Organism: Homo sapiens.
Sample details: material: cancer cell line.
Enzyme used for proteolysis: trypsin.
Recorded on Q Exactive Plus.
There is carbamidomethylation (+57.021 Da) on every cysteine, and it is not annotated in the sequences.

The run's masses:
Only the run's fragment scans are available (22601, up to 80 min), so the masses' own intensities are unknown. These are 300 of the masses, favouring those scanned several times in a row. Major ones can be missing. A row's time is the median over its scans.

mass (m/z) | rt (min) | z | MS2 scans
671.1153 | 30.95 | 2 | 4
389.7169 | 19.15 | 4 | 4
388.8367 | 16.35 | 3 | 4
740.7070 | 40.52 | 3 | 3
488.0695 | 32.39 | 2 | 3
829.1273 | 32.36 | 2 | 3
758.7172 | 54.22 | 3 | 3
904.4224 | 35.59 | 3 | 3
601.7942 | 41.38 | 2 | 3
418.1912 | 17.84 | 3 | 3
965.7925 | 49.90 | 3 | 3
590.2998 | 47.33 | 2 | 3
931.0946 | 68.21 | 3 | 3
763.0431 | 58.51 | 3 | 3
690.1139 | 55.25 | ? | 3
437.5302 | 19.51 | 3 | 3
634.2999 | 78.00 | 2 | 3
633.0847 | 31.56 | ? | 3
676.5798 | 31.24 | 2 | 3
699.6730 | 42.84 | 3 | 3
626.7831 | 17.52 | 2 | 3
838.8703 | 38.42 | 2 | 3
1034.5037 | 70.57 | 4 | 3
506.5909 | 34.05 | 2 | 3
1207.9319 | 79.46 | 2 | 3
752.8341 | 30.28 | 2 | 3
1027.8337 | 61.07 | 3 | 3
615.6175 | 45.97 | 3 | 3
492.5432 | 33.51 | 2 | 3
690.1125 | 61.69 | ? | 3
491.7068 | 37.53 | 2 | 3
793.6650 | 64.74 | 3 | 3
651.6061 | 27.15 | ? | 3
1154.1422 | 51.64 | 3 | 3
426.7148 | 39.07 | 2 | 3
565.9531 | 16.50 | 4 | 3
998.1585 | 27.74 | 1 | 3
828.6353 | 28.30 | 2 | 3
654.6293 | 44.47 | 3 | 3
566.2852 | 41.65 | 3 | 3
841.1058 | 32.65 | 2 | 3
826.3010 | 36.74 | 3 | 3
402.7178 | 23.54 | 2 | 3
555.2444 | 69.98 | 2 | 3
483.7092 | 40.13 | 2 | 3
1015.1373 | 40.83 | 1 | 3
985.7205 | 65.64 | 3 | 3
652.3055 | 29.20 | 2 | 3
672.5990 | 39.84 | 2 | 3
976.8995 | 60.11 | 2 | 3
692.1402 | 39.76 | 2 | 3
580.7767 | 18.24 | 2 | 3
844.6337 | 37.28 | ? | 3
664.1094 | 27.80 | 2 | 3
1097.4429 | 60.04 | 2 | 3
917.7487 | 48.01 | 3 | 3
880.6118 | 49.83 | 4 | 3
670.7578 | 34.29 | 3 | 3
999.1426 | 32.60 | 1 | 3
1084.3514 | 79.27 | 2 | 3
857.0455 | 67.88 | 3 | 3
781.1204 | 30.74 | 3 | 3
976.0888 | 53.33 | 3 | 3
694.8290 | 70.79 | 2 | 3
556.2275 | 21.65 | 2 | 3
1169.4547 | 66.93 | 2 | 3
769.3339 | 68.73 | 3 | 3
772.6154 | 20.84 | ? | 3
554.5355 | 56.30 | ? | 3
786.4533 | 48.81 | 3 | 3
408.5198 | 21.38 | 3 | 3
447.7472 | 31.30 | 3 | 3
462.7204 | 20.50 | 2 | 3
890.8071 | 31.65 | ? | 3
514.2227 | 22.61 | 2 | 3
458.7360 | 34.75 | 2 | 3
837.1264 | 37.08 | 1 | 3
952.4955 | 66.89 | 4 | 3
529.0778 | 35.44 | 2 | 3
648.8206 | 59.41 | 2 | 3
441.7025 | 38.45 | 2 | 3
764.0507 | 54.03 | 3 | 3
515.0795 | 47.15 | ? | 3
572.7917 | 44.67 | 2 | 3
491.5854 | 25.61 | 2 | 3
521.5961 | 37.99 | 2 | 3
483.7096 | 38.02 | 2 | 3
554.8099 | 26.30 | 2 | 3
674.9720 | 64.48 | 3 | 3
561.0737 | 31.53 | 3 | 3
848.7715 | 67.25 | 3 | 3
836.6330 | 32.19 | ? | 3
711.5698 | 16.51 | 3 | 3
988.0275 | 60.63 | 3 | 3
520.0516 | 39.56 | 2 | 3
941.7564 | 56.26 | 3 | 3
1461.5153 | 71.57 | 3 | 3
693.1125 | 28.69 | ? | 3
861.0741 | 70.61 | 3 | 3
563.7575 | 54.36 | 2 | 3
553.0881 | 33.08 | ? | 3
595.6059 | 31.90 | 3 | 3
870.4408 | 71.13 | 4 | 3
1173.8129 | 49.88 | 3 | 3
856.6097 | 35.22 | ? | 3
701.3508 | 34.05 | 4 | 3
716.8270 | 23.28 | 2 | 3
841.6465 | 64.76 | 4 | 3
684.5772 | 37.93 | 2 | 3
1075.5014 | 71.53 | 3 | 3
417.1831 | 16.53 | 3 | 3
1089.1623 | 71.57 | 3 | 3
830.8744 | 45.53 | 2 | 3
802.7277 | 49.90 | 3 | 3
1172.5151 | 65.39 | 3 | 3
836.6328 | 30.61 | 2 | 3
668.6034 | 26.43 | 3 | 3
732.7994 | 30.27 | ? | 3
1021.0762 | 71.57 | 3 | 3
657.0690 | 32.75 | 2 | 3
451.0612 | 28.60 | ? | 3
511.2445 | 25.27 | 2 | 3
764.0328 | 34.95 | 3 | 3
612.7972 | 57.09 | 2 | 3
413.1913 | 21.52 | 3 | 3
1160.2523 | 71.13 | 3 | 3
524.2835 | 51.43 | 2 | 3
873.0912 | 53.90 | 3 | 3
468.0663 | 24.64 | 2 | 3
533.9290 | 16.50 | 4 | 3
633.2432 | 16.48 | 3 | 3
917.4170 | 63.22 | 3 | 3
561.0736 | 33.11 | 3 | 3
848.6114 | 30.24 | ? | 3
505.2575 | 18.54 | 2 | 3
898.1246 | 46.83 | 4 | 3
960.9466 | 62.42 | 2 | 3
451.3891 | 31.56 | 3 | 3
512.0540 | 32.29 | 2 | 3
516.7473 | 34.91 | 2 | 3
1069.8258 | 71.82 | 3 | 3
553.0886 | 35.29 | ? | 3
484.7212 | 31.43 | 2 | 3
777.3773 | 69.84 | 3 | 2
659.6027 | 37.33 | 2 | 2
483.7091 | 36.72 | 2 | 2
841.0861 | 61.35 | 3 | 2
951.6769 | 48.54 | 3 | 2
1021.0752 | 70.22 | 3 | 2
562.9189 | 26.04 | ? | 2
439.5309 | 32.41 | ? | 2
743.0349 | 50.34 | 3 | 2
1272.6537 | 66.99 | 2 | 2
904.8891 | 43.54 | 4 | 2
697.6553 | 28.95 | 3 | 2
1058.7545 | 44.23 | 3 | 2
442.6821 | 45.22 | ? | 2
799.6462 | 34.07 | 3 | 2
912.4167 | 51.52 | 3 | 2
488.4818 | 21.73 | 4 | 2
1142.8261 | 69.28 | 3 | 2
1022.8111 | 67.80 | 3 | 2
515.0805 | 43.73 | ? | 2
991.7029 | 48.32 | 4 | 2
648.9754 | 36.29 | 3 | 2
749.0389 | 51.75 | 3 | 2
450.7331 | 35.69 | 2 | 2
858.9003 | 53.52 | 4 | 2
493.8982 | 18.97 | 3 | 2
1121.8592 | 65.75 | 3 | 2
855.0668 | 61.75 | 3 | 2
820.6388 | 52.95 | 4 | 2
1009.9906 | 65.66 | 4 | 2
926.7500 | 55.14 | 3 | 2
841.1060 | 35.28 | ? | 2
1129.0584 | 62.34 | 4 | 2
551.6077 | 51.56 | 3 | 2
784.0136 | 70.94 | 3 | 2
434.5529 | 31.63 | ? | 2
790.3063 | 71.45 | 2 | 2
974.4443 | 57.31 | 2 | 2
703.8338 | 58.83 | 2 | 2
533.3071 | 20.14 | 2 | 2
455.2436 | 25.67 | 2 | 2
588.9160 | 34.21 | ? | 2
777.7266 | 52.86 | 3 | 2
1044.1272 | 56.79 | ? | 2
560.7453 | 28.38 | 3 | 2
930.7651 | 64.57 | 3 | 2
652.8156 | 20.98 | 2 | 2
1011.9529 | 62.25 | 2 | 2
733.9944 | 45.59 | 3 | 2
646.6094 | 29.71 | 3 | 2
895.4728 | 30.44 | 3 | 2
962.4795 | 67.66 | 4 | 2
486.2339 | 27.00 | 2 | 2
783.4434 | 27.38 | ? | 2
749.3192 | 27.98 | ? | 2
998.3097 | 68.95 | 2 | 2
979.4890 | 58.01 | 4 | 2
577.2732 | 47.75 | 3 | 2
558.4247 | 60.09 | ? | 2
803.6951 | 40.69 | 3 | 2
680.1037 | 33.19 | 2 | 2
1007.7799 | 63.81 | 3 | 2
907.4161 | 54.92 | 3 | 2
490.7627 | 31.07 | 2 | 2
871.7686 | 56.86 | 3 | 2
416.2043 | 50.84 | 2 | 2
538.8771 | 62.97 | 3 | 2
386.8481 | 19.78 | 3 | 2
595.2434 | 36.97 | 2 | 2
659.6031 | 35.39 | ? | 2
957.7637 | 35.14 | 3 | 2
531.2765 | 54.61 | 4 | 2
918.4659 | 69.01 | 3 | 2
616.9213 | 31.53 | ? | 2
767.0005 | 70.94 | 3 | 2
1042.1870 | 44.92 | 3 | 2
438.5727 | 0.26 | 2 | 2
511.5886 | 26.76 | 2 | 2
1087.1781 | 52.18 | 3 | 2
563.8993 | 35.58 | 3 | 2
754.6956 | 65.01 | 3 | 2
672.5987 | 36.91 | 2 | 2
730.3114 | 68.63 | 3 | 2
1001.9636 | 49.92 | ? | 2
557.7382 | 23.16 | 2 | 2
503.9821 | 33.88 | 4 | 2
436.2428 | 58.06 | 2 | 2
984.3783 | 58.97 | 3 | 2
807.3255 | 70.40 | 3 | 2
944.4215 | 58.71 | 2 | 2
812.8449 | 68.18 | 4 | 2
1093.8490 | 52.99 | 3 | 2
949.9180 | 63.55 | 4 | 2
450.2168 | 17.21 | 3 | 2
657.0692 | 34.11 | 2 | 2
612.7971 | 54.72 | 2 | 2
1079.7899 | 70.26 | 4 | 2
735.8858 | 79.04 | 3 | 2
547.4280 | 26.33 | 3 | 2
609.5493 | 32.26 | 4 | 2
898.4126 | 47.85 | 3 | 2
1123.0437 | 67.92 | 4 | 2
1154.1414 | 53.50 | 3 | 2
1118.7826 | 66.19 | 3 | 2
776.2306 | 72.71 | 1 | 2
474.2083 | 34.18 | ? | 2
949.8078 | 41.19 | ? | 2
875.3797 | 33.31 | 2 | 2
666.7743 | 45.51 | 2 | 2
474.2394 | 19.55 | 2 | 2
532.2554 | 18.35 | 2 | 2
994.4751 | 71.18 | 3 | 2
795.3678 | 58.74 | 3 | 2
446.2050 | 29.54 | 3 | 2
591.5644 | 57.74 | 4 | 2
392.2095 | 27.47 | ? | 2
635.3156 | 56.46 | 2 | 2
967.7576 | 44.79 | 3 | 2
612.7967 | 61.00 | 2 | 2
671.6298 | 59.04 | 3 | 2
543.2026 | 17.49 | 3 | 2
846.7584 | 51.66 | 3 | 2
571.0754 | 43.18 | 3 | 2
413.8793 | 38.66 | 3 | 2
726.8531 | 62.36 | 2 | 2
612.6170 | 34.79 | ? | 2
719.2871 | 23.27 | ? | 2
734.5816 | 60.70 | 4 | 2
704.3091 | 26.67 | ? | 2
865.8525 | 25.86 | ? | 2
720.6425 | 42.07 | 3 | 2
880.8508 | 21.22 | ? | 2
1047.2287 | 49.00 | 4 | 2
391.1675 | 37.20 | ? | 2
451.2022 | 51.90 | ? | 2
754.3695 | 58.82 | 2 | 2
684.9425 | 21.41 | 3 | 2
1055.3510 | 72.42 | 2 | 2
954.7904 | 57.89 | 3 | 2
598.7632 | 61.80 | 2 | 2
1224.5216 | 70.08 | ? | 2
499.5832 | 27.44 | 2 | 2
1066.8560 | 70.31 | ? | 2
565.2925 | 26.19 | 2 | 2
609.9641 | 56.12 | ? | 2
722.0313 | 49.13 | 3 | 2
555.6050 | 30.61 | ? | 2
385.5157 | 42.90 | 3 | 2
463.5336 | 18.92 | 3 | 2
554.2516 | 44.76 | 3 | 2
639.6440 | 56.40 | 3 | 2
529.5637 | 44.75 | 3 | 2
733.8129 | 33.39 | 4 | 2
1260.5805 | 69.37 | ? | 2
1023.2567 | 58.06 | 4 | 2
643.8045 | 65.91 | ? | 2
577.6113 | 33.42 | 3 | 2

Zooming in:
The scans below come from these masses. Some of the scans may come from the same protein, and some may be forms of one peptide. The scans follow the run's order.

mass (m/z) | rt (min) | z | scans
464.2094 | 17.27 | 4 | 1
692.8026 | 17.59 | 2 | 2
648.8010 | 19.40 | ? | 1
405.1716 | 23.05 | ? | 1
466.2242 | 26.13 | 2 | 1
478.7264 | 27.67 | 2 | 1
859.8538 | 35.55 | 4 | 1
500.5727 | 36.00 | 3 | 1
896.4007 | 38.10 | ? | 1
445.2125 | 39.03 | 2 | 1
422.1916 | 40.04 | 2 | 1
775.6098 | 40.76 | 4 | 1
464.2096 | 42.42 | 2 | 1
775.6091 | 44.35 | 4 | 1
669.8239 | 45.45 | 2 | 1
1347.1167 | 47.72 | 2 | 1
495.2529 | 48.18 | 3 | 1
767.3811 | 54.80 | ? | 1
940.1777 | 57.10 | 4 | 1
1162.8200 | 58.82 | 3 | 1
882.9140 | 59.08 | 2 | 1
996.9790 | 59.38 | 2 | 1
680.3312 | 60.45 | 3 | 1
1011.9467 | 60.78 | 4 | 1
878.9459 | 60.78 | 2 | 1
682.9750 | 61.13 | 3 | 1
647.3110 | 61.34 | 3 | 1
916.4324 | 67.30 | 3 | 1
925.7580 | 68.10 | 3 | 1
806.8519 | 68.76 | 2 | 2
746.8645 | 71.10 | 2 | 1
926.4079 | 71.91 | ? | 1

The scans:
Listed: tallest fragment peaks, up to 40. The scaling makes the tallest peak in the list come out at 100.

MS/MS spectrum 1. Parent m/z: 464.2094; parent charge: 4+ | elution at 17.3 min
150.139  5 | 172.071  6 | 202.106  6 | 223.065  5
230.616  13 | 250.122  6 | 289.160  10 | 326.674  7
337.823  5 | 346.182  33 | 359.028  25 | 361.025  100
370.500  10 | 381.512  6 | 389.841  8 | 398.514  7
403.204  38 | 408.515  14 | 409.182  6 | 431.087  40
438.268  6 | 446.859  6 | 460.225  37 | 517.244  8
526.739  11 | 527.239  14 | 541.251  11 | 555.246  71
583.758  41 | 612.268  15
Peptide: MGRPTHSGGGGGGGGGGGGGGGGR
Reliability: 90%
From: Transformer-2 protein homolog alpha (TRA2A, Q13595)
Peaks accounted for: 289.160 y3, 346.182 y4, 403.204 y5, 202.106 y5++, 460.225 y6, 230.616 y6++, 517.244 y7, 526.739 b12++, 555.246 b13++, 370.500 b13+++, 583.758 b14++, 612.268 b15++, 408.515 b15+++, 172.071 internal GGG, 527.239 b12++ iso1

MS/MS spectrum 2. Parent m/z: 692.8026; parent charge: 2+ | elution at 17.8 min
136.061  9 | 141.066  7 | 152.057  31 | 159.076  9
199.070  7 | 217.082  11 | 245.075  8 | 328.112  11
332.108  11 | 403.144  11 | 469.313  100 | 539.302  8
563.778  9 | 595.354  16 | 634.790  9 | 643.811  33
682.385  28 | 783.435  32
Peptide: ASEDTTSGS[Phospho]PPKK
Reliability: 95%
From: Apoptosis inhibitor 5 (API5, Q9BZZ5)
Peaks accounted for: 469.313 y4, 159.076 b2, 403.144 b4, 595.354 y6-H3PO4, 682.385 y7-H3PO4, 783.435 y8-H3PO4, 141.066 b2-H2O, 643.811 prec-H3PO4++, 199.070 internal SE-H2O, 217.082 internal SE, 245.075 internal ED, 332.108 internal SED

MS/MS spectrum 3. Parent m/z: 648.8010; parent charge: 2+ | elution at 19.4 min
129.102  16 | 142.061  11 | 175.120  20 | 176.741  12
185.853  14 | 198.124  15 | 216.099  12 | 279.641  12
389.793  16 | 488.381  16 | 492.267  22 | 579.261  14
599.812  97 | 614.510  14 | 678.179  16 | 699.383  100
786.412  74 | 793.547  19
Peptide: SQS[Phospho]KSPTGTPAR
Reliability: 85%
From: Transformer-2 protein homolog alpha (TRA2A, Q13595)
Peaks accounted for: 175.120 y1, 699.383 y7, 786.412 y8, 216.099 b2, 492.267 y10-H3PO4++, 599.812 prec-H3PO4++

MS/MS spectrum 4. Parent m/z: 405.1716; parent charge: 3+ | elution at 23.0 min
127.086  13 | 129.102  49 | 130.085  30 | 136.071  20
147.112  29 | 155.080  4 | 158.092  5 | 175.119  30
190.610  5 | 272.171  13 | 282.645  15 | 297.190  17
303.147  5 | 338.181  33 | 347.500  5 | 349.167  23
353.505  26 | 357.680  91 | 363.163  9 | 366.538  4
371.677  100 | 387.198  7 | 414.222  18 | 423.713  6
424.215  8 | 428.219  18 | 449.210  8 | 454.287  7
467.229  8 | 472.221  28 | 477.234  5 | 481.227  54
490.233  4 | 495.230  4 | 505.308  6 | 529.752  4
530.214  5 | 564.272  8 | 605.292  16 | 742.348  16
Peptide: GPDRGS[Phospho]PEYR
Reliability: 99%
From: CCAAT/enhancer-binding protein delta (CEBPD, P49716)
Peaks accounted for: 175.119 y1, 338.181 y2, 467.229 y3, 564.272 y4, 282.645 y4++, 530.214 y8++, 155.080 b2, 158.092 y1-NH3, 449.210 y3-H2O, 423.713 y7-H3PO4++, 481.227 y8-H3PO4++, 529.752 y9-H3PO4++, 127.086 a2

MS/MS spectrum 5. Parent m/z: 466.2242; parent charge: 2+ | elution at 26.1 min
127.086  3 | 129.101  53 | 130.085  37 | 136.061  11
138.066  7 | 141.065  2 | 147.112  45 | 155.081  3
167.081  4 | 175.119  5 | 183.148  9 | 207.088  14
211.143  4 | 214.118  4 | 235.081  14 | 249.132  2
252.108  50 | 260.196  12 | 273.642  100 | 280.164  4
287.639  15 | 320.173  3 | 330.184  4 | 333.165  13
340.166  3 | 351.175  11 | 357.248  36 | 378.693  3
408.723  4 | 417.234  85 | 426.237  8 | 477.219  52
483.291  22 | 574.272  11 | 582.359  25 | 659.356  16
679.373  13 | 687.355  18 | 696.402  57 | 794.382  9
Peptide: HNVGS[Phospho]PLK
Reliability: 99%
From: DNA mismatch repair protein Msh6 (MSH6, P52701)
Peaks accounted for: 147.112 y1, 260.196 y2, 357.248 y3, 794.382 y7, 252.108 b2, 351.175 b3, 129.101 y1-H2O, 130.085 y1-NH3, 483.291 y5-H3PO4, 582.359 y6-H3PO4, 696.402 y7-H3PO4, 235.081 b2-NH3, 333.165 b3-H2O, 477.219 b5-H3PO4, 574.272 b6-H3PO4, 287.639 b6-H3PO4++, 687.355 b7-H3PO4, 417.234 prec-H3PO4++, 183.148 internal PL-CO, 211.143 internal PL, 214.118 internal NV

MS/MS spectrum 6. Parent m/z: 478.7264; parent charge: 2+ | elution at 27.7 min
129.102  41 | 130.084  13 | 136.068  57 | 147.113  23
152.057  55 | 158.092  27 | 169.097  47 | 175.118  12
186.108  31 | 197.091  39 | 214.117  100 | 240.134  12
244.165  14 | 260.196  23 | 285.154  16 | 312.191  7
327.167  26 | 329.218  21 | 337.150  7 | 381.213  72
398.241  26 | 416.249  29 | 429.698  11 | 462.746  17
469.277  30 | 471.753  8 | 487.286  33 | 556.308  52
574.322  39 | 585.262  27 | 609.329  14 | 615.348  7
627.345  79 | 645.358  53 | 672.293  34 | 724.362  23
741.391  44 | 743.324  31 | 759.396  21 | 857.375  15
Peptide: VNASASS[Phospho]LK
Reliability: 90%
Alternative assignments: VNASAS[Phospho]SLK 10%
These differ only in where the modification sits.
From: Fascin (FSCN1, Q16658)
Fragments explained for the first candidate: 147.113 y1, 260.196 y2, 585.262 y5, 672.293 y6, 743.324 y7, 857.375 y8, 214.117 b2, 285.154 b3, 129.102 y1-H2O, 130.084 y1-NH3, 329.218 y3-H3PO4, 416.249 y4-H3PO4, 487.286 y5-H3PO4, 574.322 y6-H3PO4, 645.358 y7-H3PO4, 759.396 y8-H3PO4, 197.091 b2-NH3

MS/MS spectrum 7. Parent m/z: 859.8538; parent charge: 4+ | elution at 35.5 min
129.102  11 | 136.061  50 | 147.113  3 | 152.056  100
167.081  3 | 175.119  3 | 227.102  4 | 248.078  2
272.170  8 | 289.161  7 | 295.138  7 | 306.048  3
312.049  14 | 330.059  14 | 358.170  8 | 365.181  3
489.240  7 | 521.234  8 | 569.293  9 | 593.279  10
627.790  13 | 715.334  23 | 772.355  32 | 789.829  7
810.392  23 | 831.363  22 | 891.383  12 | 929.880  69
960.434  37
Peptide: RS[Phospho]SEEVDGQHPAQEEVPES[Phospho]PQTSGPEAENR
Reliability: 45%
Alternative assignments: RSS[Phospho]EEVDGQHPAQEEVPES[Phospho]PQTSGPEAENR 45%
These differ only in where the modification sits.
From: CapZ-interacting protein (RCSD1, Q6JBY9)
Fragments explained for the first candidate: 175.119 y1, 289.161 y2, 489.240 y4, 715.334 y6, 358.170 y6++, 772.355 y7, 960.434 y9, 593.279 y11++, 789.829 y14++, 929.880 b16++, 627.790 y12-H3PO4++, 831.363 b15-H3PO4++, 227.102 internal PE

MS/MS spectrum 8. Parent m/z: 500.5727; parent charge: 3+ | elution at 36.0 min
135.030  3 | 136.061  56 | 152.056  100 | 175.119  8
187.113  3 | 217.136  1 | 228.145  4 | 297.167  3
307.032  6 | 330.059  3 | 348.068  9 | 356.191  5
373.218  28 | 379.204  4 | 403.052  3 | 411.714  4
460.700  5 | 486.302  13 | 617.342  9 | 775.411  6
Peptide: RAS[Phospho]GTTAGTMLPTR
Reliability: 60%
Alternative assignments: RASGT[Phospho]TAGTMLPTR 20%; RASGTT[Phospho]AGTMLPTR 15%
These differ only in where the modification sits.
From: Isoform 2 of Diacylglycerol kinase zeta (DGKZ, Q13574-1)
Fragments explained for the first candidate: 175.119 y1, 373.218 y3, 187.113 y3++, 486.302 y4, 617.342 y5, 775.411 y7, 228.145 b2, 356.191 y3-NH3, 379.204 y7-H2O++, 297.167 b3-H3PO4

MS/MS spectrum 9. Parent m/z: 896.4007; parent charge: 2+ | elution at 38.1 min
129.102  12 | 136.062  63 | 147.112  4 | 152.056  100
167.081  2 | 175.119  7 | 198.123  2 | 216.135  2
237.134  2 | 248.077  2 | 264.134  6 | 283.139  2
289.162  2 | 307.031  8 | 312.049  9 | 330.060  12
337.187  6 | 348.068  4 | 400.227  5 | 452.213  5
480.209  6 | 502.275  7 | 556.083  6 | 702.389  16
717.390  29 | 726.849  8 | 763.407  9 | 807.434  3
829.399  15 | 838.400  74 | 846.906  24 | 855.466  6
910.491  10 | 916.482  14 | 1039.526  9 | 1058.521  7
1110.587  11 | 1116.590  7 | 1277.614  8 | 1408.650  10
Peptide: QLSADS[Phospho]AEAHSLNVNR
Reliability: 80%
Alternative assignments: QLS[Phospho]ADSAEAHSLNVNR 10%
These differ only in where the modification sits.
From: Serine/threonine-protein kinase SIK3 (SIK3, Q9Y2K2)
Fragments explained for the first candidate: 175.119 y1, 289.162 y2, 502.275 y4, 702.389 y6, 910.491 y8, 1039.526 y9, 726.849 y14-H3PO4++

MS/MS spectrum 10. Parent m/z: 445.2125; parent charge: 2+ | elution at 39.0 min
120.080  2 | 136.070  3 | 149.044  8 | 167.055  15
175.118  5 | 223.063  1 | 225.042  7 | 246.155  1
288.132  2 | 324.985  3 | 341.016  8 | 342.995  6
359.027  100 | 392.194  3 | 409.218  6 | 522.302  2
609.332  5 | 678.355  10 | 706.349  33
Peptide: IS[Phospho]SIYAR
Reliability: 90%
From: Structural maintenance of chromosomes protein 1A (SMC1A, Q14683)
Peaks accounted for: 175.118 y1, 246.155 y2, 409.218 y3, 522.302 y4, 609.332 y5, 392.194 y3-NH3, 678.355 y6-H3PO4

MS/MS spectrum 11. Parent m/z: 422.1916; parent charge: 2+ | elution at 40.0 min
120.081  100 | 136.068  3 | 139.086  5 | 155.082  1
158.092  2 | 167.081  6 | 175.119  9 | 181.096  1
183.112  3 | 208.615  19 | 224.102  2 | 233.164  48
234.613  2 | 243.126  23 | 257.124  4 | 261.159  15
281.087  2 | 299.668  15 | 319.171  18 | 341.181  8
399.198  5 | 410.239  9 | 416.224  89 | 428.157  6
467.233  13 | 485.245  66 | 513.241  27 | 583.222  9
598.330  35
Peptide: FLS[Phospho]PGSR
Reliability: 90%
Alternative assignments: FIS[Phospho]PGSR 5%
Mass alone cannot separate the I and L versions.
From: Telomere-associated protein RIF1 (RIF1, Q5UIP0) (or a close relative)
Fragments explained for the first candidate: 175.119 y1, 319.171 y3, 416.224 y4, 208.615 y4++, 583.222 y5, 261.159 b2, 428.157 b3, 158.092 y1-NH3, 399.198 y4-NH3, 485.245 y5-H3PO4, 243.126 y5-H3PO4++, 598.330 y6-H3PO4, 299.668 y6-H3PO4++, 233.164 a2, 155.082 internal PG, 281.087 internal LS[Phospho], 120.081 immonium F

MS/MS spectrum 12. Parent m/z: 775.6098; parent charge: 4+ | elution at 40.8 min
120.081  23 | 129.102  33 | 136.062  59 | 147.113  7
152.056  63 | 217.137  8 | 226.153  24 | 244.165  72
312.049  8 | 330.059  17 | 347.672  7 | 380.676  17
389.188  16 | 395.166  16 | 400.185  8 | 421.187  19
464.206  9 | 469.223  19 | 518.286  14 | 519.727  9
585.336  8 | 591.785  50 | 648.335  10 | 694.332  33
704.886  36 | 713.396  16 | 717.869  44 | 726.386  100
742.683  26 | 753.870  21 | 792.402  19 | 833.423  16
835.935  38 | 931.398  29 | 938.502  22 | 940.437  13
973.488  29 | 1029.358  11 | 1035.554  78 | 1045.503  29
Peptide: MIHSPQM[Oxidation]SQFQSLTHQS[Phospho]PPQQNVQPK
Reliability: 45%
Alternative assignments: MIHSPQM[Oxidation]SQFQS[Phospho]LTHQSPPQQNVQPK 25%; MIHSPQM[Oxidation]SQFQSLT[Phospho]HQSPPQQNVQPK 15%
These differ only in where the modification sits.
From: Bromodomain-containing protein 4 (BRD4, O60885)
Fragments explained for the first candidate: 147.113 y1, 244.165 y2, 585.336 y5, 713.396 y6, 938.502 y8, 1035.554 y9, 518.286 y9++, 469.223 b4, 694.332 b6, 347.672 b6++, 421.187 b7++, 129.102 y1-H2O, 226.153 y2-H2O, 835.935 y15-H3PO4++, 973.488 y17-H3PO4++, 519.727 b9-H2O++, 940.437 b16-H2O++, 217.137 a2, 120.081 immonium F

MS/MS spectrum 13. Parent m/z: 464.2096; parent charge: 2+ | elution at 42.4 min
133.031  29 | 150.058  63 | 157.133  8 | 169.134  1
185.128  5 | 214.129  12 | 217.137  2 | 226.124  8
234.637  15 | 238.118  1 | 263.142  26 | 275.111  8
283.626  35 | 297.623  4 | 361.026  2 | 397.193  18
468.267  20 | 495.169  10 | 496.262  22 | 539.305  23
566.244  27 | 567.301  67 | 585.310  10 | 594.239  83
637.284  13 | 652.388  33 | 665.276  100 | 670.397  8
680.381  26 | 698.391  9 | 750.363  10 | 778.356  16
Peptide: RGS[Phospho]NVALM
Reliability: 99%
From: Tyrosine-protein phosphatase non-receptor type 7 (PTPN7, P35236)
Peaks accounted for: 150.058 y1, 263.142 y2, 214.129 b2, 495.169 b4, 594.239 b5, 297.623 b5++, 665.276 b6, 778.356 b7, 397.193 b4-H3PO4, 496.262 b5-H3PO4, 567.301 b6-H3PO4, 680.381 b7-H3PO4, 566.244 a5, 637.284 a6, 750.363 a7, 157.133 internal AL-CO, 185.128 internal AL

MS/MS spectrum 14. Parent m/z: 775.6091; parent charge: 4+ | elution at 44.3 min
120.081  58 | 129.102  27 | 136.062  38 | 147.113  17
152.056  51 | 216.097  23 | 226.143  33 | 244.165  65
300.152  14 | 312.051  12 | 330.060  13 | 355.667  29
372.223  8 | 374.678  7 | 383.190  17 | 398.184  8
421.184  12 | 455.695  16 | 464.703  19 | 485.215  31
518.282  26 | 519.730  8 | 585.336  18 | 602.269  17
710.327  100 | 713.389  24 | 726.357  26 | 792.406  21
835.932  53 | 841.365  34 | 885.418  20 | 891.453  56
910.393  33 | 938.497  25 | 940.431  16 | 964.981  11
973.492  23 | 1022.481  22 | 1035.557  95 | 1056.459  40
Peptide: M[Oxidation]IHSPQMSQFQSLTHQS[Phospho]PPQQNVQPK
Reliability: 55%
Alternative assignments: M[Oxidation]IHSPQMSQFQSLT[Phospho]HQSPPQQNVQPK 25%; M[Oxidation]IHSPQMSQFQS[Phospho]LTHQSPPQQNVQPK 20%
These differ only in where the modification sits.
From: Bromodomain-containing protein 4 (BRD4, O60885)
Fragments explained for the first candidate: 147.113 y1, 244.165 y2, 372.223 y3, 585.336 y5, 713.389 y6, 938.497 y8, 1035.557 y9, 518.282 y9++, 1022.481 y17++, 398.184 b3, 485.215 b4, 710.327 b6, 355.667 b6++, 841.365 b7, 421.184 b7++, 464.703 b8++, 1056.459 b9, 602.269 b10++, 885.418 b15++, 129.102 y1-H2O, 792.406 y14-H3PO4++, 835.932 y15-H3PO4++, 973.492 y17-H3PO4++, 910.393 b8-H2O, 455.695 b8-H2O++, 519.730 b9-H2O++, 940.431 b16-H2O++, 216.097 internal SQ, 120.081 immonium F

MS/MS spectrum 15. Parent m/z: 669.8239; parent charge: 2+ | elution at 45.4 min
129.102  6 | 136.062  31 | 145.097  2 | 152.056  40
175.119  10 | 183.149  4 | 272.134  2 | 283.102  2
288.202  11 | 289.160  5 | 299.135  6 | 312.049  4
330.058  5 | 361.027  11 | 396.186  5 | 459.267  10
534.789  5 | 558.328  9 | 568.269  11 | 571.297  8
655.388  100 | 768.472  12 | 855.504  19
Peptide: ATS[Phospho]GSSLPVGINR
Reliability: 65%
Alternative assignments: AT[Phospho]SGSSLPVGINR 20%; ATSGS[Phospho]SLPVGINR 15%
These differ only in where the modification sits.
From: Rap guanine nucleotide exchange factor 1 (RAPGEF1, Q13905)
Fragments explained for the first candidate: 175.119 y1, 289.160 y2, 459.267 y4, 655.388 y6, 768.472 y7, 855.504 y8, 272.134 y2-NH3, 534.789 y11-H3PO4++, 299.135 b4-H3PO4, 145.097 a2

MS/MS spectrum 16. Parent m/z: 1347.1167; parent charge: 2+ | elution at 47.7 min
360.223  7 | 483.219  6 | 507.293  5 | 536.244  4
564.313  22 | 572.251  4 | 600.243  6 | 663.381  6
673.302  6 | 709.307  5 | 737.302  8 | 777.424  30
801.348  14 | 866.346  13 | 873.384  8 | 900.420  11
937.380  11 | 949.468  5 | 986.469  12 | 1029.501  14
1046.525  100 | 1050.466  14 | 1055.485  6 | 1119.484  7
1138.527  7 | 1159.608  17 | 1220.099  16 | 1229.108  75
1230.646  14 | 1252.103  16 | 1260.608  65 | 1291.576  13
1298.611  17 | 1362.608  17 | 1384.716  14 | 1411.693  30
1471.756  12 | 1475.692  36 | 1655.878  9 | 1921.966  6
Peptide: LMYEHNLQRTACNM[Oxidation]TYGSFGGVK
Reliability: 45%
Alternative assignments: LM[Oxidation]YEHNLQRTACNMTYGSFGGVK 15%
These differ only in where the modification sits.
From: Protein PTHB1 (BBS9, Q3SYG4), if the peptide is right
Fragments explained for the first candidate: 360.223 y4, 507.293 y5, 1029.501 b8, 1050.466 b17++

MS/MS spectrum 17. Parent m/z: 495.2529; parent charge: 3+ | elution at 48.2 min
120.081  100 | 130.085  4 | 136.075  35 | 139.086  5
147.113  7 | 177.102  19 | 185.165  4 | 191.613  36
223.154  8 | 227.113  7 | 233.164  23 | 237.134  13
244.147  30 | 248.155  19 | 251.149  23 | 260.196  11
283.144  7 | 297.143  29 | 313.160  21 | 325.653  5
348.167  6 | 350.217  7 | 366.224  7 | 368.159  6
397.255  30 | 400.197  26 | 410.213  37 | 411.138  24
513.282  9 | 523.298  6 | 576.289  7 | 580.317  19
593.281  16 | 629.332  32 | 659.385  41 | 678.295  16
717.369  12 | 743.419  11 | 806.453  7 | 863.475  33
Peptide: SRS[Phospho]PLGFYVHLK
Reliability: 95%
From: RNA-binding protein 12B (RBM12B, Q8IXT5)
Peaks accounted for: 147.113 y1, 260.196 y2, 397.255 y3, 659.385 y5, 806.453 y6, 863.475 y7, 411.138 b3, 678.295 b6, 130.085 y1-NH3, 227.113 b2-NH3, 313.160 b3-H3PO4, 410.213 b4-H3PO4, 523.298 b5-H3PO4, 580.317 b6-H3PO4, 223.154 internal HL-CO, 237.134 internal VH, 251.149 internal HL, 350.217 internal VHL, 368.159 internal GFY, 400.197 internal YVH, 513.282 internal YVHL, 120.081 immonium F, 136.075 immonium Y

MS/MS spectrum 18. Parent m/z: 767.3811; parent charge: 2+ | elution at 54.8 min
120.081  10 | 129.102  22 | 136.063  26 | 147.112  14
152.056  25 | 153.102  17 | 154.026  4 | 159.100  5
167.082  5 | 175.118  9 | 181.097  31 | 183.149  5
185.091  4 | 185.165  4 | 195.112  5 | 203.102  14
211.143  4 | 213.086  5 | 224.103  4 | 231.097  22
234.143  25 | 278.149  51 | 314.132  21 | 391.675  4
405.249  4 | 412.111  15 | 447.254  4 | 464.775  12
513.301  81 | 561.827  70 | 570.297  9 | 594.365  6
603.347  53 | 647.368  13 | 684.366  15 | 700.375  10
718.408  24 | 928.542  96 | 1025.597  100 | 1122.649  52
Peptide: TET[Phospho]PPPLASLNVSK
Reliability: 99%
From: Protein LSM12 (LSM12, Q3MHD2)
Peaks accounted for: 147.112 y1, 234.143 y2, 447.254 y4, 647.368 y6, 718.408 y7, 928.542 y9, 464.775 y9++, 1025.597 y10, 513.301 y10++, 1122.649 y11, 561.827 y11++, 231.097 b2, 412.111 b3, 129.102 y1-H2O, 603.347 y12-H3PO4++, 213.086 b2-H2O, 314.132 b3-H3PO4, 203.102 a2, 183.149 internal PL-CO, 195.112 internal PP, 211.143 internal PL, 405.249 internal PPPL

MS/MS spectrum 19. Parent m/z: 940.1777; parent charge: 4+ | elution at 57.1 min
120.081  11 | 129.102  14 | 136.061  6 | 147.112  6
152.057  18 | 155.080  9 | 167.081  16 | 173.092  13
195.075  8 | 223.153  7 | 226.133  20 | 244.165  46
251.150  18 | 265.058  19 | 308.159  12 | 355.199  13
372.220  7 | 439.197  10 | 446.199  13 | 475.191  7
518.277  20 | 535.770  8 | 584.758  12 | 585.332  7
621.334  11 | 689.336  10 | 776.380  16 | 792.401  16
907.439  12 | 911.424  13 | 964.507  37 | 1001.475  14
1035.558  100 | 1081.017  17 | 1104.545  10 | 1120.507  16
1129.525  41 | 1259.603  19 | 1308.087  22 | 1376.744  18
Peptide: EAPS[Phospho]PLMIHSPQMSQFQSLTHQS[Phospho]PPQQNVQPK
Reliability: 25%
Alternative assignments: EAPSPLMIHS[Phospho]PQMSQFQSLTHQS[Phospho]PPQQNVQPK 10%; EAPS[Phospho]PLMIHS[Phospho]PQMSQFQSLTHQSPPQQNVQPK 5%
These differ only in where the modification sits.
From: Bromodomain-containing protein 4 (BRD4, O60885), if the peptide is right
Fragments explained for the first candidate: 147.112 y1, 244.165 y2, 372.220 y3, 585.332 y5, 1035.558 y9, 518.277 y9++, 1259.603 y21++, 1308.087 y22++, 129.102 y1-H2O, 355.199 y3-NH3, 792.401 y14-H3PO4++, 1081.017 y19-H3PO4++, 173.092 a2, 475.191 internal PS[Phospho]PL, 120.081 immonium F

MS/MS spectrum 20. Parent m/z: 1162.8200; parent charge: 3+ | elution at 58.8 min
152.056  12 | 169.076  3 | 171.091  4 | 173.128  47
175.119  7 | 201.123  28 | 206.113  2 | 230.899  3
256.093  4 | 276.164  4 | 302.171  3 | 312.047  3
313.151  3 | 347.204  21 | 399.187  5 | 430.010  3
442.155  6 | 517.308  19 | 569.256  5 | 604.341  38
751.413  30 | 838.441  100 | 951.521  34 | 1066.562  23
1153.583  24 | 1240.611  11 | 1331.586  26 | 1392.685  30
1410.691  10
Peptide: SLTDPSQES[Phospho]HTEAISDAETS[Phospho]SSDISFSGIATR
Reliability: 15%
Alternative assignments: SLTDPS[Phospho]QESHTEAISDAETS[Phospho]SSDISFSGIATR 10%; SLTDPSQESHTEAIS[Phospho]DAETS[Phospho]SSDISFSGIATR 10%; SLTDPSQES[Phospho]HTEAISDAET[Phospho]SSSDISFSGIATR 10%
These differ only in where the modification sits.
From: Deoxynucleotidyltransferase terminal-interacting protein 2 (DNTTIP2, Q5QJE6), if the peptide is right
Fragments explained for the first candidate: 175.119 y1, 276.164 y2, 347.204 y3, 517.308 y5, 604.341 y6, 751.413 y7, 838.441 y8, 951.521 y9, 1066.562 y10, 1153.583 y11, 1240.611 y12, 201.123 b2, 302.171 b3, 1410.691 y14-H3PO4, 399.187 b4-H2O, 173.128 a2, 313.151 internal PSQ

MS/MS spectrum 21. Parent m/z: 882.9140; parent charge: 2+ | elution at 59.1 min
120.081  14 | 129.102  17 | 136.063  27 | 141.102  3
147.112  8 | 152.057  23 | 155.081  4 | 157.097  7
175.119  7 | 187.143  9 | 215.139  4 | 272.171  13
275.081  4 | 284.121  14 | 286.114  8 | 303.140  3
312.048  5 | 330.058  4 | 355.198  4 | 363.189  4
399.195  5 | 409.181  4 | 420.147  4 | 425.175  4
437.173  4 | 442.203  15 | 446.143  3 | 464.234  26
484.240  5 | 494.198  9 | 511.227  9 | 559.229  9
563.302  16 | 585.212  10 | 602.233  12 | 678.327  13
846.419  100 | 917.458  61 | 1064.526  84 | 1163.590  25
Peptide: [Carbamyl]-LGNNCVFAPADVTSEK
Reliability: 80%
From: 3-hydroxyacyl-CoA dehydrogenase type-2 (HSD17B10, Q99714), if the peptide is right
Peaks accounted for: 147.112 y1, 363.189 y3, 464.234 y4, 563.302 y5, 678.327 y6, 846.419 y8, 917.458 y9, 1064.526 y10, 1163.590 y11, 157.097 b1, 442.203 b4, 602.233 b5, 425.175 b4-NH3, 585.212 b5-NH3, 129.102 a1, 275.081 internal NC, 284.121 internal PAD, 286.114 internal GNN, 446.143 internal GNNC, 484.240 internal PADVT, 120.081 immonium F

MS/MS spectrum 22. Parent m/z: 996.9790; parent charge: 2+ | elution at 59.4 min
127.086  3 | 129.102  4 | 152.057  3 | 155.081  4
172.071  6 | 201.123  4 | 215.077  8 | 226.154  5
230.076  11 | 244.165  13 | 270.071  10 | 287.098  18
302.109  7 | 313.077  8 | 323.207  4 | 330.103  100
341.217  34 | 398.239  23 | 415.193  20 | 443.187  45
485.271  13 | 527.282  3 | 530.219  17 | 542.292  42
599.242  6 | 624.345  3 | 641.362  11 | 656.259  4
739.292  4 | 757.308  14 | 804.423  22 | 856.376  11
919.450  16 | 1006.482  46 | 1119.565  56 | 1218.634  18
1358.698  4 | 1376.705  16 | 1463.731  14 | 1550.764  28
Peptide: QNEASSHIQDDMHLVIR
Reliability: 60%
From: Fanconi anemia group D2 protein (FANCD2, Q9BXW9), if the peptide is right
Peaks accounted for: 1376.705 y11, 1463.731 y12, 1550.764 y13, 443.187 b4, 530.219 b5, 1358.698 y11-H2O, 599.242 b6-H2O, 415.193 a4

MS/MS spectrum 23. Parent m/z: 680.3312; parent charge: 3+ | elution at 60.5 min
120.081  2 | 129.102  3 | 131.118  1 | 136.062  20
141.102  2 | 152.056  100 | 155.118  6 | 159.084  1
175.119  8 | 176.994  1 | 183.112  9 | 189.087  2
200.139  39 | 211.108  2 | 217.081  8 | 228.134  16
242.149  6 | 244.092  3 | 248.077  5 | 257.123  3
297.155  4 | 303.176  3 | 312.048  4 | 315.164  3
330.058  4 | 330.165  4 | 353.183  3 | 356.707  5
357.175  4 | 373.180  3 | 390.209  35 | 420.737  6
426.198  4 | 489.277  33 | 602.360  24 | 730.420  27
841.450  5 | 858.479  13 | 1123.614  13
Peptide: NLSELQDTS[Phospho]LQQLVSQR
Reliability: 45%
Alternative assignments: NLSELQDT[Phospho]SLQQLVSQR 45%; NLS[Phospho]ELQDTSLQQLVSQR 10%
These differ only in where the modification sits.
From: Deoxynucleotidyltransferase terminal-interacting protein 2 (DNTTIP2, Q5QJE6)
Fragments explained for the first candidate: 175.119 y1, 303.176 y2, 390.209 y3, 489.277 y4, 602.360 y5, 730.420 y6, 858.479 y7, 228.134 b2, 315.164 b3, 373.180 y3-NH3, 356.707 y6-H2O++, 841.450 y7-NH3, 420.737 y7-H2O++, 211.108 b2-NH3, 297.155 b3-H2O, 426.198 b4-H2O, 200.139 a2, 189.087 internal SE-CO, 217.081 internal SE, 242.149 internal LQ, 244.092 internal QD, 257.123 internal QQ, 330.165 internal LSE, 357.175 internal LQD

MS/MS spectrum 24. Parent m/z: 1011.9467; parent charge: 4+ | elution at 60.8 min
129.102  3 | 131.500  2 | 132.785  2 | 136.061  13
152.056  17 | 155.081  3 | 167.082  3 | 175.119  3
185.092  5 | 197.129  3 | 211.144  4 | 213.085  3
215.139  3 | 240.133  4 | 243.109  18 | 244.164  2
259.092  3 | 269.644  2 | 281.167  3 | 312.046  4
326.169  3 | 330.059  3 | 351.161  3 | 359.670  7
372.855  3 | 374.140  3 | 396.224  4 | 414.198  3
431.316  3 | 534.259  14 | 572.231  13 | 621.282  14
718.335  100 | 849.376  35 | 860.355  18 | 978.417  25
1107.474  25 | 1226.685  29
Peptide: NQMGDSNISS[Phospho]PGLQPSTQLSNLGSTETLEEMPSGSQDK
Reliability: 30%
Alternative assignments: NQMGDSNISSPGLQPSTQLS[Phospho]NLGSTETLEEMPSGSQDK 5%; NQMGDSNISSPGLQPS[Phospho]TQLSNLGSTETLEEMPSGSQDK 5%; NQMGDSNISSPGLQPSTQLSNLGS[Phospho]TETLEEMPSGSQDK 5%
These differ only in where the modification sits.
From: mRNA-decapping enzyme 1A (DCP1A, Q9NPI6), if the peptide is right
Fragments explained for the first candidate: 621.282 y6, 718.335 y7, 359.670 y7++, 849.376 y8, 978.417 y9, 243.109 b2, 860.355 b8, 129.102 y1-H2O, 351.161 y7-NH3++, 155.081 internal PG, 167.082 internal PS-H2O, 185.092 internal PS, 197.129 internal TL-H2O, 215.139 internal TL, 259.092 internal EE, 396.224 internal PGLQ, 414.198 internal QPST, 572.231 internal PSGSQD

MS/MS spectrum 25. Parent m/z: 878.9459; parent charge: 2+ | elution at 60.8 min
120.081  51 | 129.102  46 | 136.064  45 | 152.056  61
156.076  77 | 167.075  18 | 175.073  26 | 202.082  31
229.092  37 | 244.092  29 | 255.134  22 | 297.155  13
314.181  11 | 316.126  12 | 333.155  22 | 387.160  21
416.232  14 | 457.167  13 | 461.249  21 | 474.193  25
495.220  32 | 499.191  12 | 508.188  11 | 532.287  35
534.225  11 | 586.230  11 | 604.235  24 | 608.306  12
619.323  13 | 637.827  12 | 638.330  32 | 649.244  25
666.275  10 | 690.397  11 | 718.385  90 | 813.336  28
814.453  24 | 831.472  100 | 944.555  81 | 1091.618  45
Peptide: KNAFASVILFGTNNSSS
Reliability: 99%
From: Elongation factor 1-gamma (EEF1G, P26641)
Peaks accounted for: 666.275 y7, 813.336 y8, 314.181 b3, 461.249 b4, 532.287 b5, 619.323 b6, 718.385 b7, 831.472 b8, 416.232 b8++, 944.555 b9, 1091.618 b10, 175.073 y2-H2O, 649.244 y7-NH3, 297.155 b3-NH3, 814.453 b8-NH3, 690.397 a7, 202.082 internal NS, 229.092 internal NN, 316.126 internal NNS, 333.155 internal NAF, 387.160 internal GTNN, 120.081 immonium F

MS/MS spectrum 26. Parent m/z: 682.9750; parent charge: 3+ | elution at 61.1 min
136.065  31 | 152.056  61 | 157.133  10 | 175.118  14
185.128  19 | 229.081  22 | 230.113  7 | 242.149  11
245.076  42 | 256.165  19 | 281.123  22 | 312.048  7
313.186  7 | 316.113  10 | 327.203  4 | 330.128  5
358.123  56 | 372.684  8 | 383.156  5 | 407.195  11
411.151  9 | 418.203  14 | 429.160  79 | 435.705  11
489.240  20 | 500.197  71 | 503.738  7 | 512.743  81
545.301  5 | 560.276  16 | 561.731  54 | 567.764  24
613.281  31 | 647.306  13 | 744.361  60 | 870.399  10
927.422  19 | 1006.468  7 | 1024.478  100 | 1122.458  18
Peptide: [Acetyl]-ADEAALALQPGGS[Phospho]PSAAGADR
Reliability: 99%
From: NAD-dependent protein deacetylase sirtuin-1 (SIRT1, Q96EB6)
Peaks accounted for: 175.118 y1, 418.203 y4, 489.240 y5, 560.276 y6, 647.306 y7, 744.361 y8, 372.684 y8++, 1122.458 y12, 561.731 y12++, 229.081 b2, 358.123 b3, 429.160 b4, 500.197 b5, 613.281 b6, 407.195 y9-H3PO4++, 870.399 y10-H3PO4, 435.705 y10-H3PO4++, 927.422 y11-H3PO4, 1024.478 y12-H3PO4, 512.743 y12-H3PO4++, 411.151 b4-H2O, 330.128 a3, 157.133 internal AL-CO, 185.128 internal AL, 230.113 internal SAA, 242.149 internal LQ, 245.076 internal DE, 256.165 internal AAL, 313.186 internal ALQ, 316.113 internal DEA, 327.203 internal AALA

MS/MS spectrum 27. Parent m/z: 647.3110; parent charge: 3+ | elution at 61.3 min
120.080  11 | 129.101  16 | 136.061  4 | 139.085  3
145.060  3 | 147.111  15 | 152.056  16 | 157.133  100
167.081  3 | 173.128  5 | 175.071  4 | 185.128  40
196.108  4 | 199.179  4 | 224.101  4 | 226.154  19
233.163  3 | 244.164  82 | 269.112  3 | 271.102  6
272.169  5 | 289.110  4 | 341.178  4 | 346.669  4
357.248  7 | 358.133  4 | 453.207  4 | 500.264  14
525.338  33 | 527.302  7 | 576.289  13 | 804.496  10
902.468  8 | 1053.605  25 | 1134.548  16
Peptide: ALSSGGSITS[Phospho]PPLS[Phospho]PALPK
Reliability: 25%
Alternative assignments: ALSSGGS[Phospho]ITSPPLS[Phospho]PALPK 20%; ALSS[Phospho]GGSITSPPLS[Phospho]PALPK 15%; ALS[Phospho]SGGSITSPPLS[Phospho]PALPK 15%
These differ only in where the modification sits.
From: GRB10-interacting GYF protein 2 (GIGYF2, Q6Y7W6), if the peptide is right
Fragments explained for the first candidate: 147.111 y1, 244.164 y2, 357.248 y3, 525.338 y5, 346.669 y6++, 902.468 y8, 500.264 y9++, 185.128 b2, 129.101 y1-H2O, 226.154 y2-H2O, 804.496 y8-H3PO4, 341.178 b4-H2O, 157.133 a2, 145.060 internal SG, 175.071 internal SS, 289.110 internal SSGG

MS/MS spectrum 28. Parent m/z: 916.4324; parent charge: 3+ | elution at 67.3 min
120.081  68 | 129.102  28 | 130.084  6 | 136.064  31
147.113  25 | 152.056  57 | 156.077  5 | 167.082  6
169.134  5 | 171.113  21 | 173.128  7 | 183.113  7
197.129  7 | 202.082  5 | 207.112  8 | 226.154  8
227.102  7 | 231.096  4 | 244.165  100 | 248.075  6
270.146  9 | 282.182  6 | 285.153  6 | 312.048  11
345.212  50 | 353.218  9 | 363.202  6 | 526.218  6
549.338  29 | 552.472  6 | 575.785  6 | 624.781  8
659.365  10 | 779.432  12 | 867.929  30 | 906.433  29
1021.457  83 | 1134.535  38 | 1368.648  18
Peptide: VALS[Phospho]PVTENSTSLSFLDSCNSLTPK
Reliability: 85%
From: Myb-related protein B (MYBL2, P10244)
Peaks accounted for: 147.113 y1, 244.165 y2, 345.212 y3, 659.365 y6, 906.433 y8, 1021.457 y9, 1134.535 y10, 1368.648 y12, 171.113 b2, 129.102 y1-H2O, 226.154 y2-H2O, 353.218 b4-H3PO4, 549.338 b6-H3PO4, 779.432 b8-H3PO4, 169.134 internal PV-CO, 197.129 internal PV, 202.082 internal NS, 231.096 internal TE, 120.081 immonium F

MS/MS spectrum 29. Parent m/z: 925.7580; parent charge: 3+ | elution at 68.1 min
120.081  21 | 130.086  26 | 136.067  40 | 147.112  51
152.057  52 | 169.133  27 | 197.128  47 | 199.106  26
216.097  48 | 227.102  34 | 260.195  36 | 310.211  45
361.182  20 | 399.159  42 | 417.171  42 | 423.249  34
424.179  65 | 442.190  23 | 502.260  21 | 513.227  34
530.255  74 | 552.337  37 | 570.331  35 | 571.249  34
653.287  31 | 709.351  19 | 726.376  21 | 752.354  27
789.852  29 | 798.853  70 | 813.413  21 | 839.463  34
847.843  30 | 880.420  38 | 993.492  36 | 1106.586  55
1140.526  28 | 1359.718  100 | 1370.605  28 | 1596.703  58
Peptide: NTSNIPVILEPETEES[Phospho]ENEFYIK
Reliability: 90%
Alternative assignments: NTSNIPVILEPET[Phospho]EESENEFYIK 10%
These differ only in where the modification sits.
From: Mis18-binding protein 1 (MIS18BP1, Q6P0N0)
Fragments explained for the first candidate: 147.112 y1, 260.195 y2, 570.331 y4, 813.413 y6, 847.843 y13++, 216.097 b2, 417.171 b4, 530.255 b5, 726.376 b7, 839.463 b8, 130.086 y1-NH3, 1140.526 y9-H3PO4, 1370.605 y11-H3PO4, 1596.703 y13-H3PO4, 798.853 y13-H3PO4++, 399.159 b4-H2O, 513.227 b5-NH3, 709.351 b7-NH3, 502.260 a5, 169.133 internal PV-CO, 197.128 internal PV, 199.106 internal EP-CO, 227.102 internal EP, 310.211 internal IPV, 552.337 internal PVILE, 120.081 immonium F

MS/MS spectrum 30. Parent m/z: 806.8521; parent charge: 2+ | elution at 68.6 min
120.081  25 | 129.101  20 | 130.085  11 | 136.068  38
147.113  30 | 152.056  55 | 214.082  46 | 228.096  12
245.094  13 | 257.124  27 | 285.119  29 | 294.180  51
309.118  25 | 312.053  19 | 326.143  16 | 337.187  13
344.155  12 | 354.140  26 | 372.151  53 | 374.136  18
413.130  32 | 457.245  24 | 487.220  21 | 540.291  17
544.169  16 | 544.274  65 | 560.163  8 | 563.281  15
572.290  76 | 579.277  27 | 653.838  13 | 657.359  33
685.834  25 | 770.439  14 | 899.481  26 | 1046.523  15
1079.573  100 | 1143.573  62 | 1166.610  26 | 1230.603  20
Peptide: SGS[Phospho]ASPM[Oxidation]ELLSYFK
Reliability: 95%
From: Myeloperoxidase (MPO, P05164)
Peaks accounted for: 147.113 y1, 294.180 y2, 457.245 y3, 544.274 y4, 657.359 y5, 770.439 y6, 899.481 y7, 1046.523 y8, 1143.573 y9, 572.290 y9++, 1230.603 y10, 129.101 y1-H2O, 130.085 y1-NH3, 1079.573 y9-CH4SO, 540.291 y9-CH4SO++, 563.281 y9-H2O++, 1166.610 y10-CH4SO, 685.834 y12-H3PO4++, 214.082 b3-H3PO4, 285.119 b4-H3PO4, 372.151 b5-H3PO4, 245.094 internal PM[Oxidation], 374.136 internal PM[Oxidation]E, 487.220 internal PM[Oxidation]EL, 120.081 immonium F

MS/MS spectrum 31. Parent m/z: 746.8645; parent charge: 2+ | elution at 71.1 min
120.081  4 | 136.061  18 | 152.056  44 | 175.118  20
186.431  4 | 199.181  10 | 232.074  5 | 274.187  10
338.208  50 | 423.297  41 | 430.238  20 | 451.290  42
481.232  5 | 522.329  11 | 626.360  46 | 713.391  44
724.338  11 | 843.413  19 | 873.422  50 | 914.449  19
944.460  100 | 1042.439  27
Peptide: [Gln->pyro-Glu]-QILIACSPVSS[Phospho]VR
Reliability: 55%
Alternative assignments: [Gln->pyro-Glu]-QILIACSPVS[Phospho]SVR 40%
These differ only in where the modification sits.
From: Deoxynucleotidyltransferase terminal-interacting protein 2 (DNTTIP2, Q5QJE6)
Fragments explained for the first candidate: 175.118 y1, 274.187 y2, 724.338 y6, 1042.439 y9, 338.208 b3, 451.290 b4, 522.329 b5, 430.238 y4-H3PO4, 626.360 y6-H3PO4, 713.391 y7-H3PO4, 873.422 y8-H3PO4, 944.460 y9-H3PO4, 423.297 a4, 232.074 internal AC

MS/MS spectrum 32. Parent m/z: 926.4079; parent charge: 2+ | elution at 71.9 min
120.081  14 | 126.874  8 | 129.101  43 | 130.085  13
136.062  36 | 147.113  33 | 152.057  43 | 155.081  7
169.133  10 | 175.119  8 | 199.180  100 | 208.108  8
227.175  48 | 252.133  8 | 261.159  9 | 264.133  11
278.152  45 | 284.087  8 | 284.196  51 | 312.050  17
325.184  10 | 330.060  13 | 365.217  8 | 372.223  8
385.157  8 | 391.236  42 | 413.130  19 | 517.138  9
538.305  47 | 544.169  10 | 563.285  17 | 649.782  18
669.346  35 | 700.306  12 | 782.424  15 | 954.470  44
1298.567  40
Peptide: IIGATDS[Phospho]CGDLMFLMK
Reliability: 98%
From: Chromobox protein homolog 5 (CBX5, P45973)
Peaks accounted for: 147.113 y1, 278.152 y2, 391.236 y3, 538.305 y4, 669.346 y5, 782.424 y6, 954.470 y8, 227.175 b2, 284.196 b3, 129.101 y1-H2O, 130.085 y1-NH3, 1298.567 y11-H3PO4, 649.782 y11-H3PO4++, 700.306 y12-H3PO4++, 199.180 a2, 261.159 internal FL, 120.081 immonium F

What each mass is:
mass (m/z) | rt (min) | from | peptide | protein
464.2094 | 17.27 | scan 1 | MGRPTHSGGGGGGGGGGGGGGGGR | TRA2A
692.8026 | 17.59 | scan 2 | ASEDTTSGS[Phospho]PPKK | API5
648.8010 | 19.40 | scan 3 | SQS[Phospho]KSPTGTPAR | TRA2A
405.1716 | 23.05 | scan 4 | GPDRGS[Phospho]PEYR | CEBPD
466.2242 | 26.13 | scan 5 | HNVGS[Phospho]PLK | MSH6
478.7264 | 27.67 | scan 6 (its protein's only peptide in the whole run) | VNASASS[Phospho]LK (site uncertain) | FSCN1 (rests on one peptide)
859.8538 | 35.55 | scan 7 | RS[Phospho]SEEVDGQHPAQEEVPES[Phospho]PQTSGPEAENR (site uncertain) | RCSD1
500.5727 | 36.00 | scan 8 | RAS[Phospho]GTTAGTMLPTR (site uncertain) | DGKZ
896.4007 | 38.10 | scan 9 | QLSADS[Phospho]AEAHSLNVNR (site uncertain) | SIK3
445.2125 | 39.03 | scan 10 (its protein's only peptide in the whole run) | IS[Phospho]SIYAR | SMC1A (rests on one peptide)
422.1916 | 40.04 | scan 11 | FLS[Phospho]PGSR | RIF1 (or a close relative)
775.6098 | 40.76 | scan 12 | MIHSPQM[Oxidation]SQFQSLTHQS[Phospho]PPQQNVQPK (site uncertain) | BRD4
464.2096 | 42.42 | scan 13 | RGS[Phospho]NVALM | PTPN7
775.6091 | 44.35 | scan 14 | M[Oxidation]IHSPQMSQFQSLTHQS[Phospho]PPQQNVQPK (site uncertain) | BRD4
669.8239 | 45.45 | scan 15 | ATS[Phospho]GSSLPVGINR (site uncertain) | RAPGEF1
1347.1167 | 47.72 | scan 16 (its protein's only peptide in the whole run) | LMYEHNLQRTACNM[Oxidation]TYGSFGGVK (only a guess) | BBS9, if the peptide is right (rests on one peptide)
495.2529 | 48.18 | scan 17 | SRS[Phospho]PLGFYVHLK | RBM12B
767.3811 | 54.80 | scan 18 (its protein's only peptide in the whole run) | TET[Phospho]PPPLASLNVSK | LSM12 (rests on one peptide)
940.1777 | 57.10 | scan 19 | EAPS[Phospho]PLMIHSPQMSQFQSLTHQS[Phospho]PPQQNVQPK (only a guess) | BRD4, if the peptide is right
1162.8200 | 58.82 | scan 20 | SLTDPSQES[Phospho]HTEAISDAETS[Phospho]SSDISFSGIATR (only a guess) | DNTTIP2, if the peptide is right
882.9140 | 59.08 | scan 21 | [Carbamyl]-LGNNCVFAPADVTSEK (uncertain) | HSD17B10, if the peptide is right
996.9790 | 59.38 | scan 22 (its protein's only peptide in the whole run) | QNEASSHIQDDMHLVIR (uncertain) | FANCD2, if the peptide is right (rests on one peptide)
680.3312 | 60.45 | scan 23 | NLSELQDTS[Phospho]LQQLVSQR (site uncertain) | DNTTIP2
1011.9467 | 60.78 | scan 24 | NQMGDSNISS[Phospho]PGLQPSTQLSNLGSTETLEEMPSGSQDK (only a guess) | DCP1A, if the peptide is right
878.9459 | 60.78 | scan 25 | KNAFASVILFGTNNSSS | EEF1G
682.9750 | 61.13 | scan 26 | [Acetyl]-ADEAALALQPGGS[Phospho]PSAAGADR | SIRT1
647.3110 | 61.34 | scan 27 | ALSSGGSITS[Phospho]PPLS[Phospho]PALPK (only a guess) | GIGYF2, if the peptide is right
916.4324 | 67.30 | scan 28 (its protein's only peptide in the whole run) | VALS[Phospho]PVTENSTSLSFLDSCNSLTPK | MYBL2 (rests on one peptide)
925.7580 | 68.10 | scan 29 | NTSNIPVILEPETEES[Phospho]ENEFYIK (site uncertain) | MIS18BP1
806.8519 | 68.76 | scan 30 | SGS[Phospho]ASPM[Oxidation]ELLSYFK | MPO
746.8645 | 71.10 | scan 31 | [Gln->pyro-Glu]-QILIACSPVSS[Phospho]VR (site uncertain) | DNTTIP2
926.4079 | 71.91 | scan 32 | IIGATDS[Phospho]CGDLMFLMK | CBX5

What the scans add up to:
- Scans 1 and 3: 2 peptides of Transformer-2 protein homolog alpha (TRA2A, Q13595). These scans cover residues 16-27 and 209-232 of its 282 residues.
- Scans 23 and 31: 2 peptides of Deoxynucleotidyltransferase terminal-interacting protein 2 (DNTTIP2, Q5QJE6). These scans cover residues 111-123 and 322-338 of its 756 residues. Scan 20 may belong here too.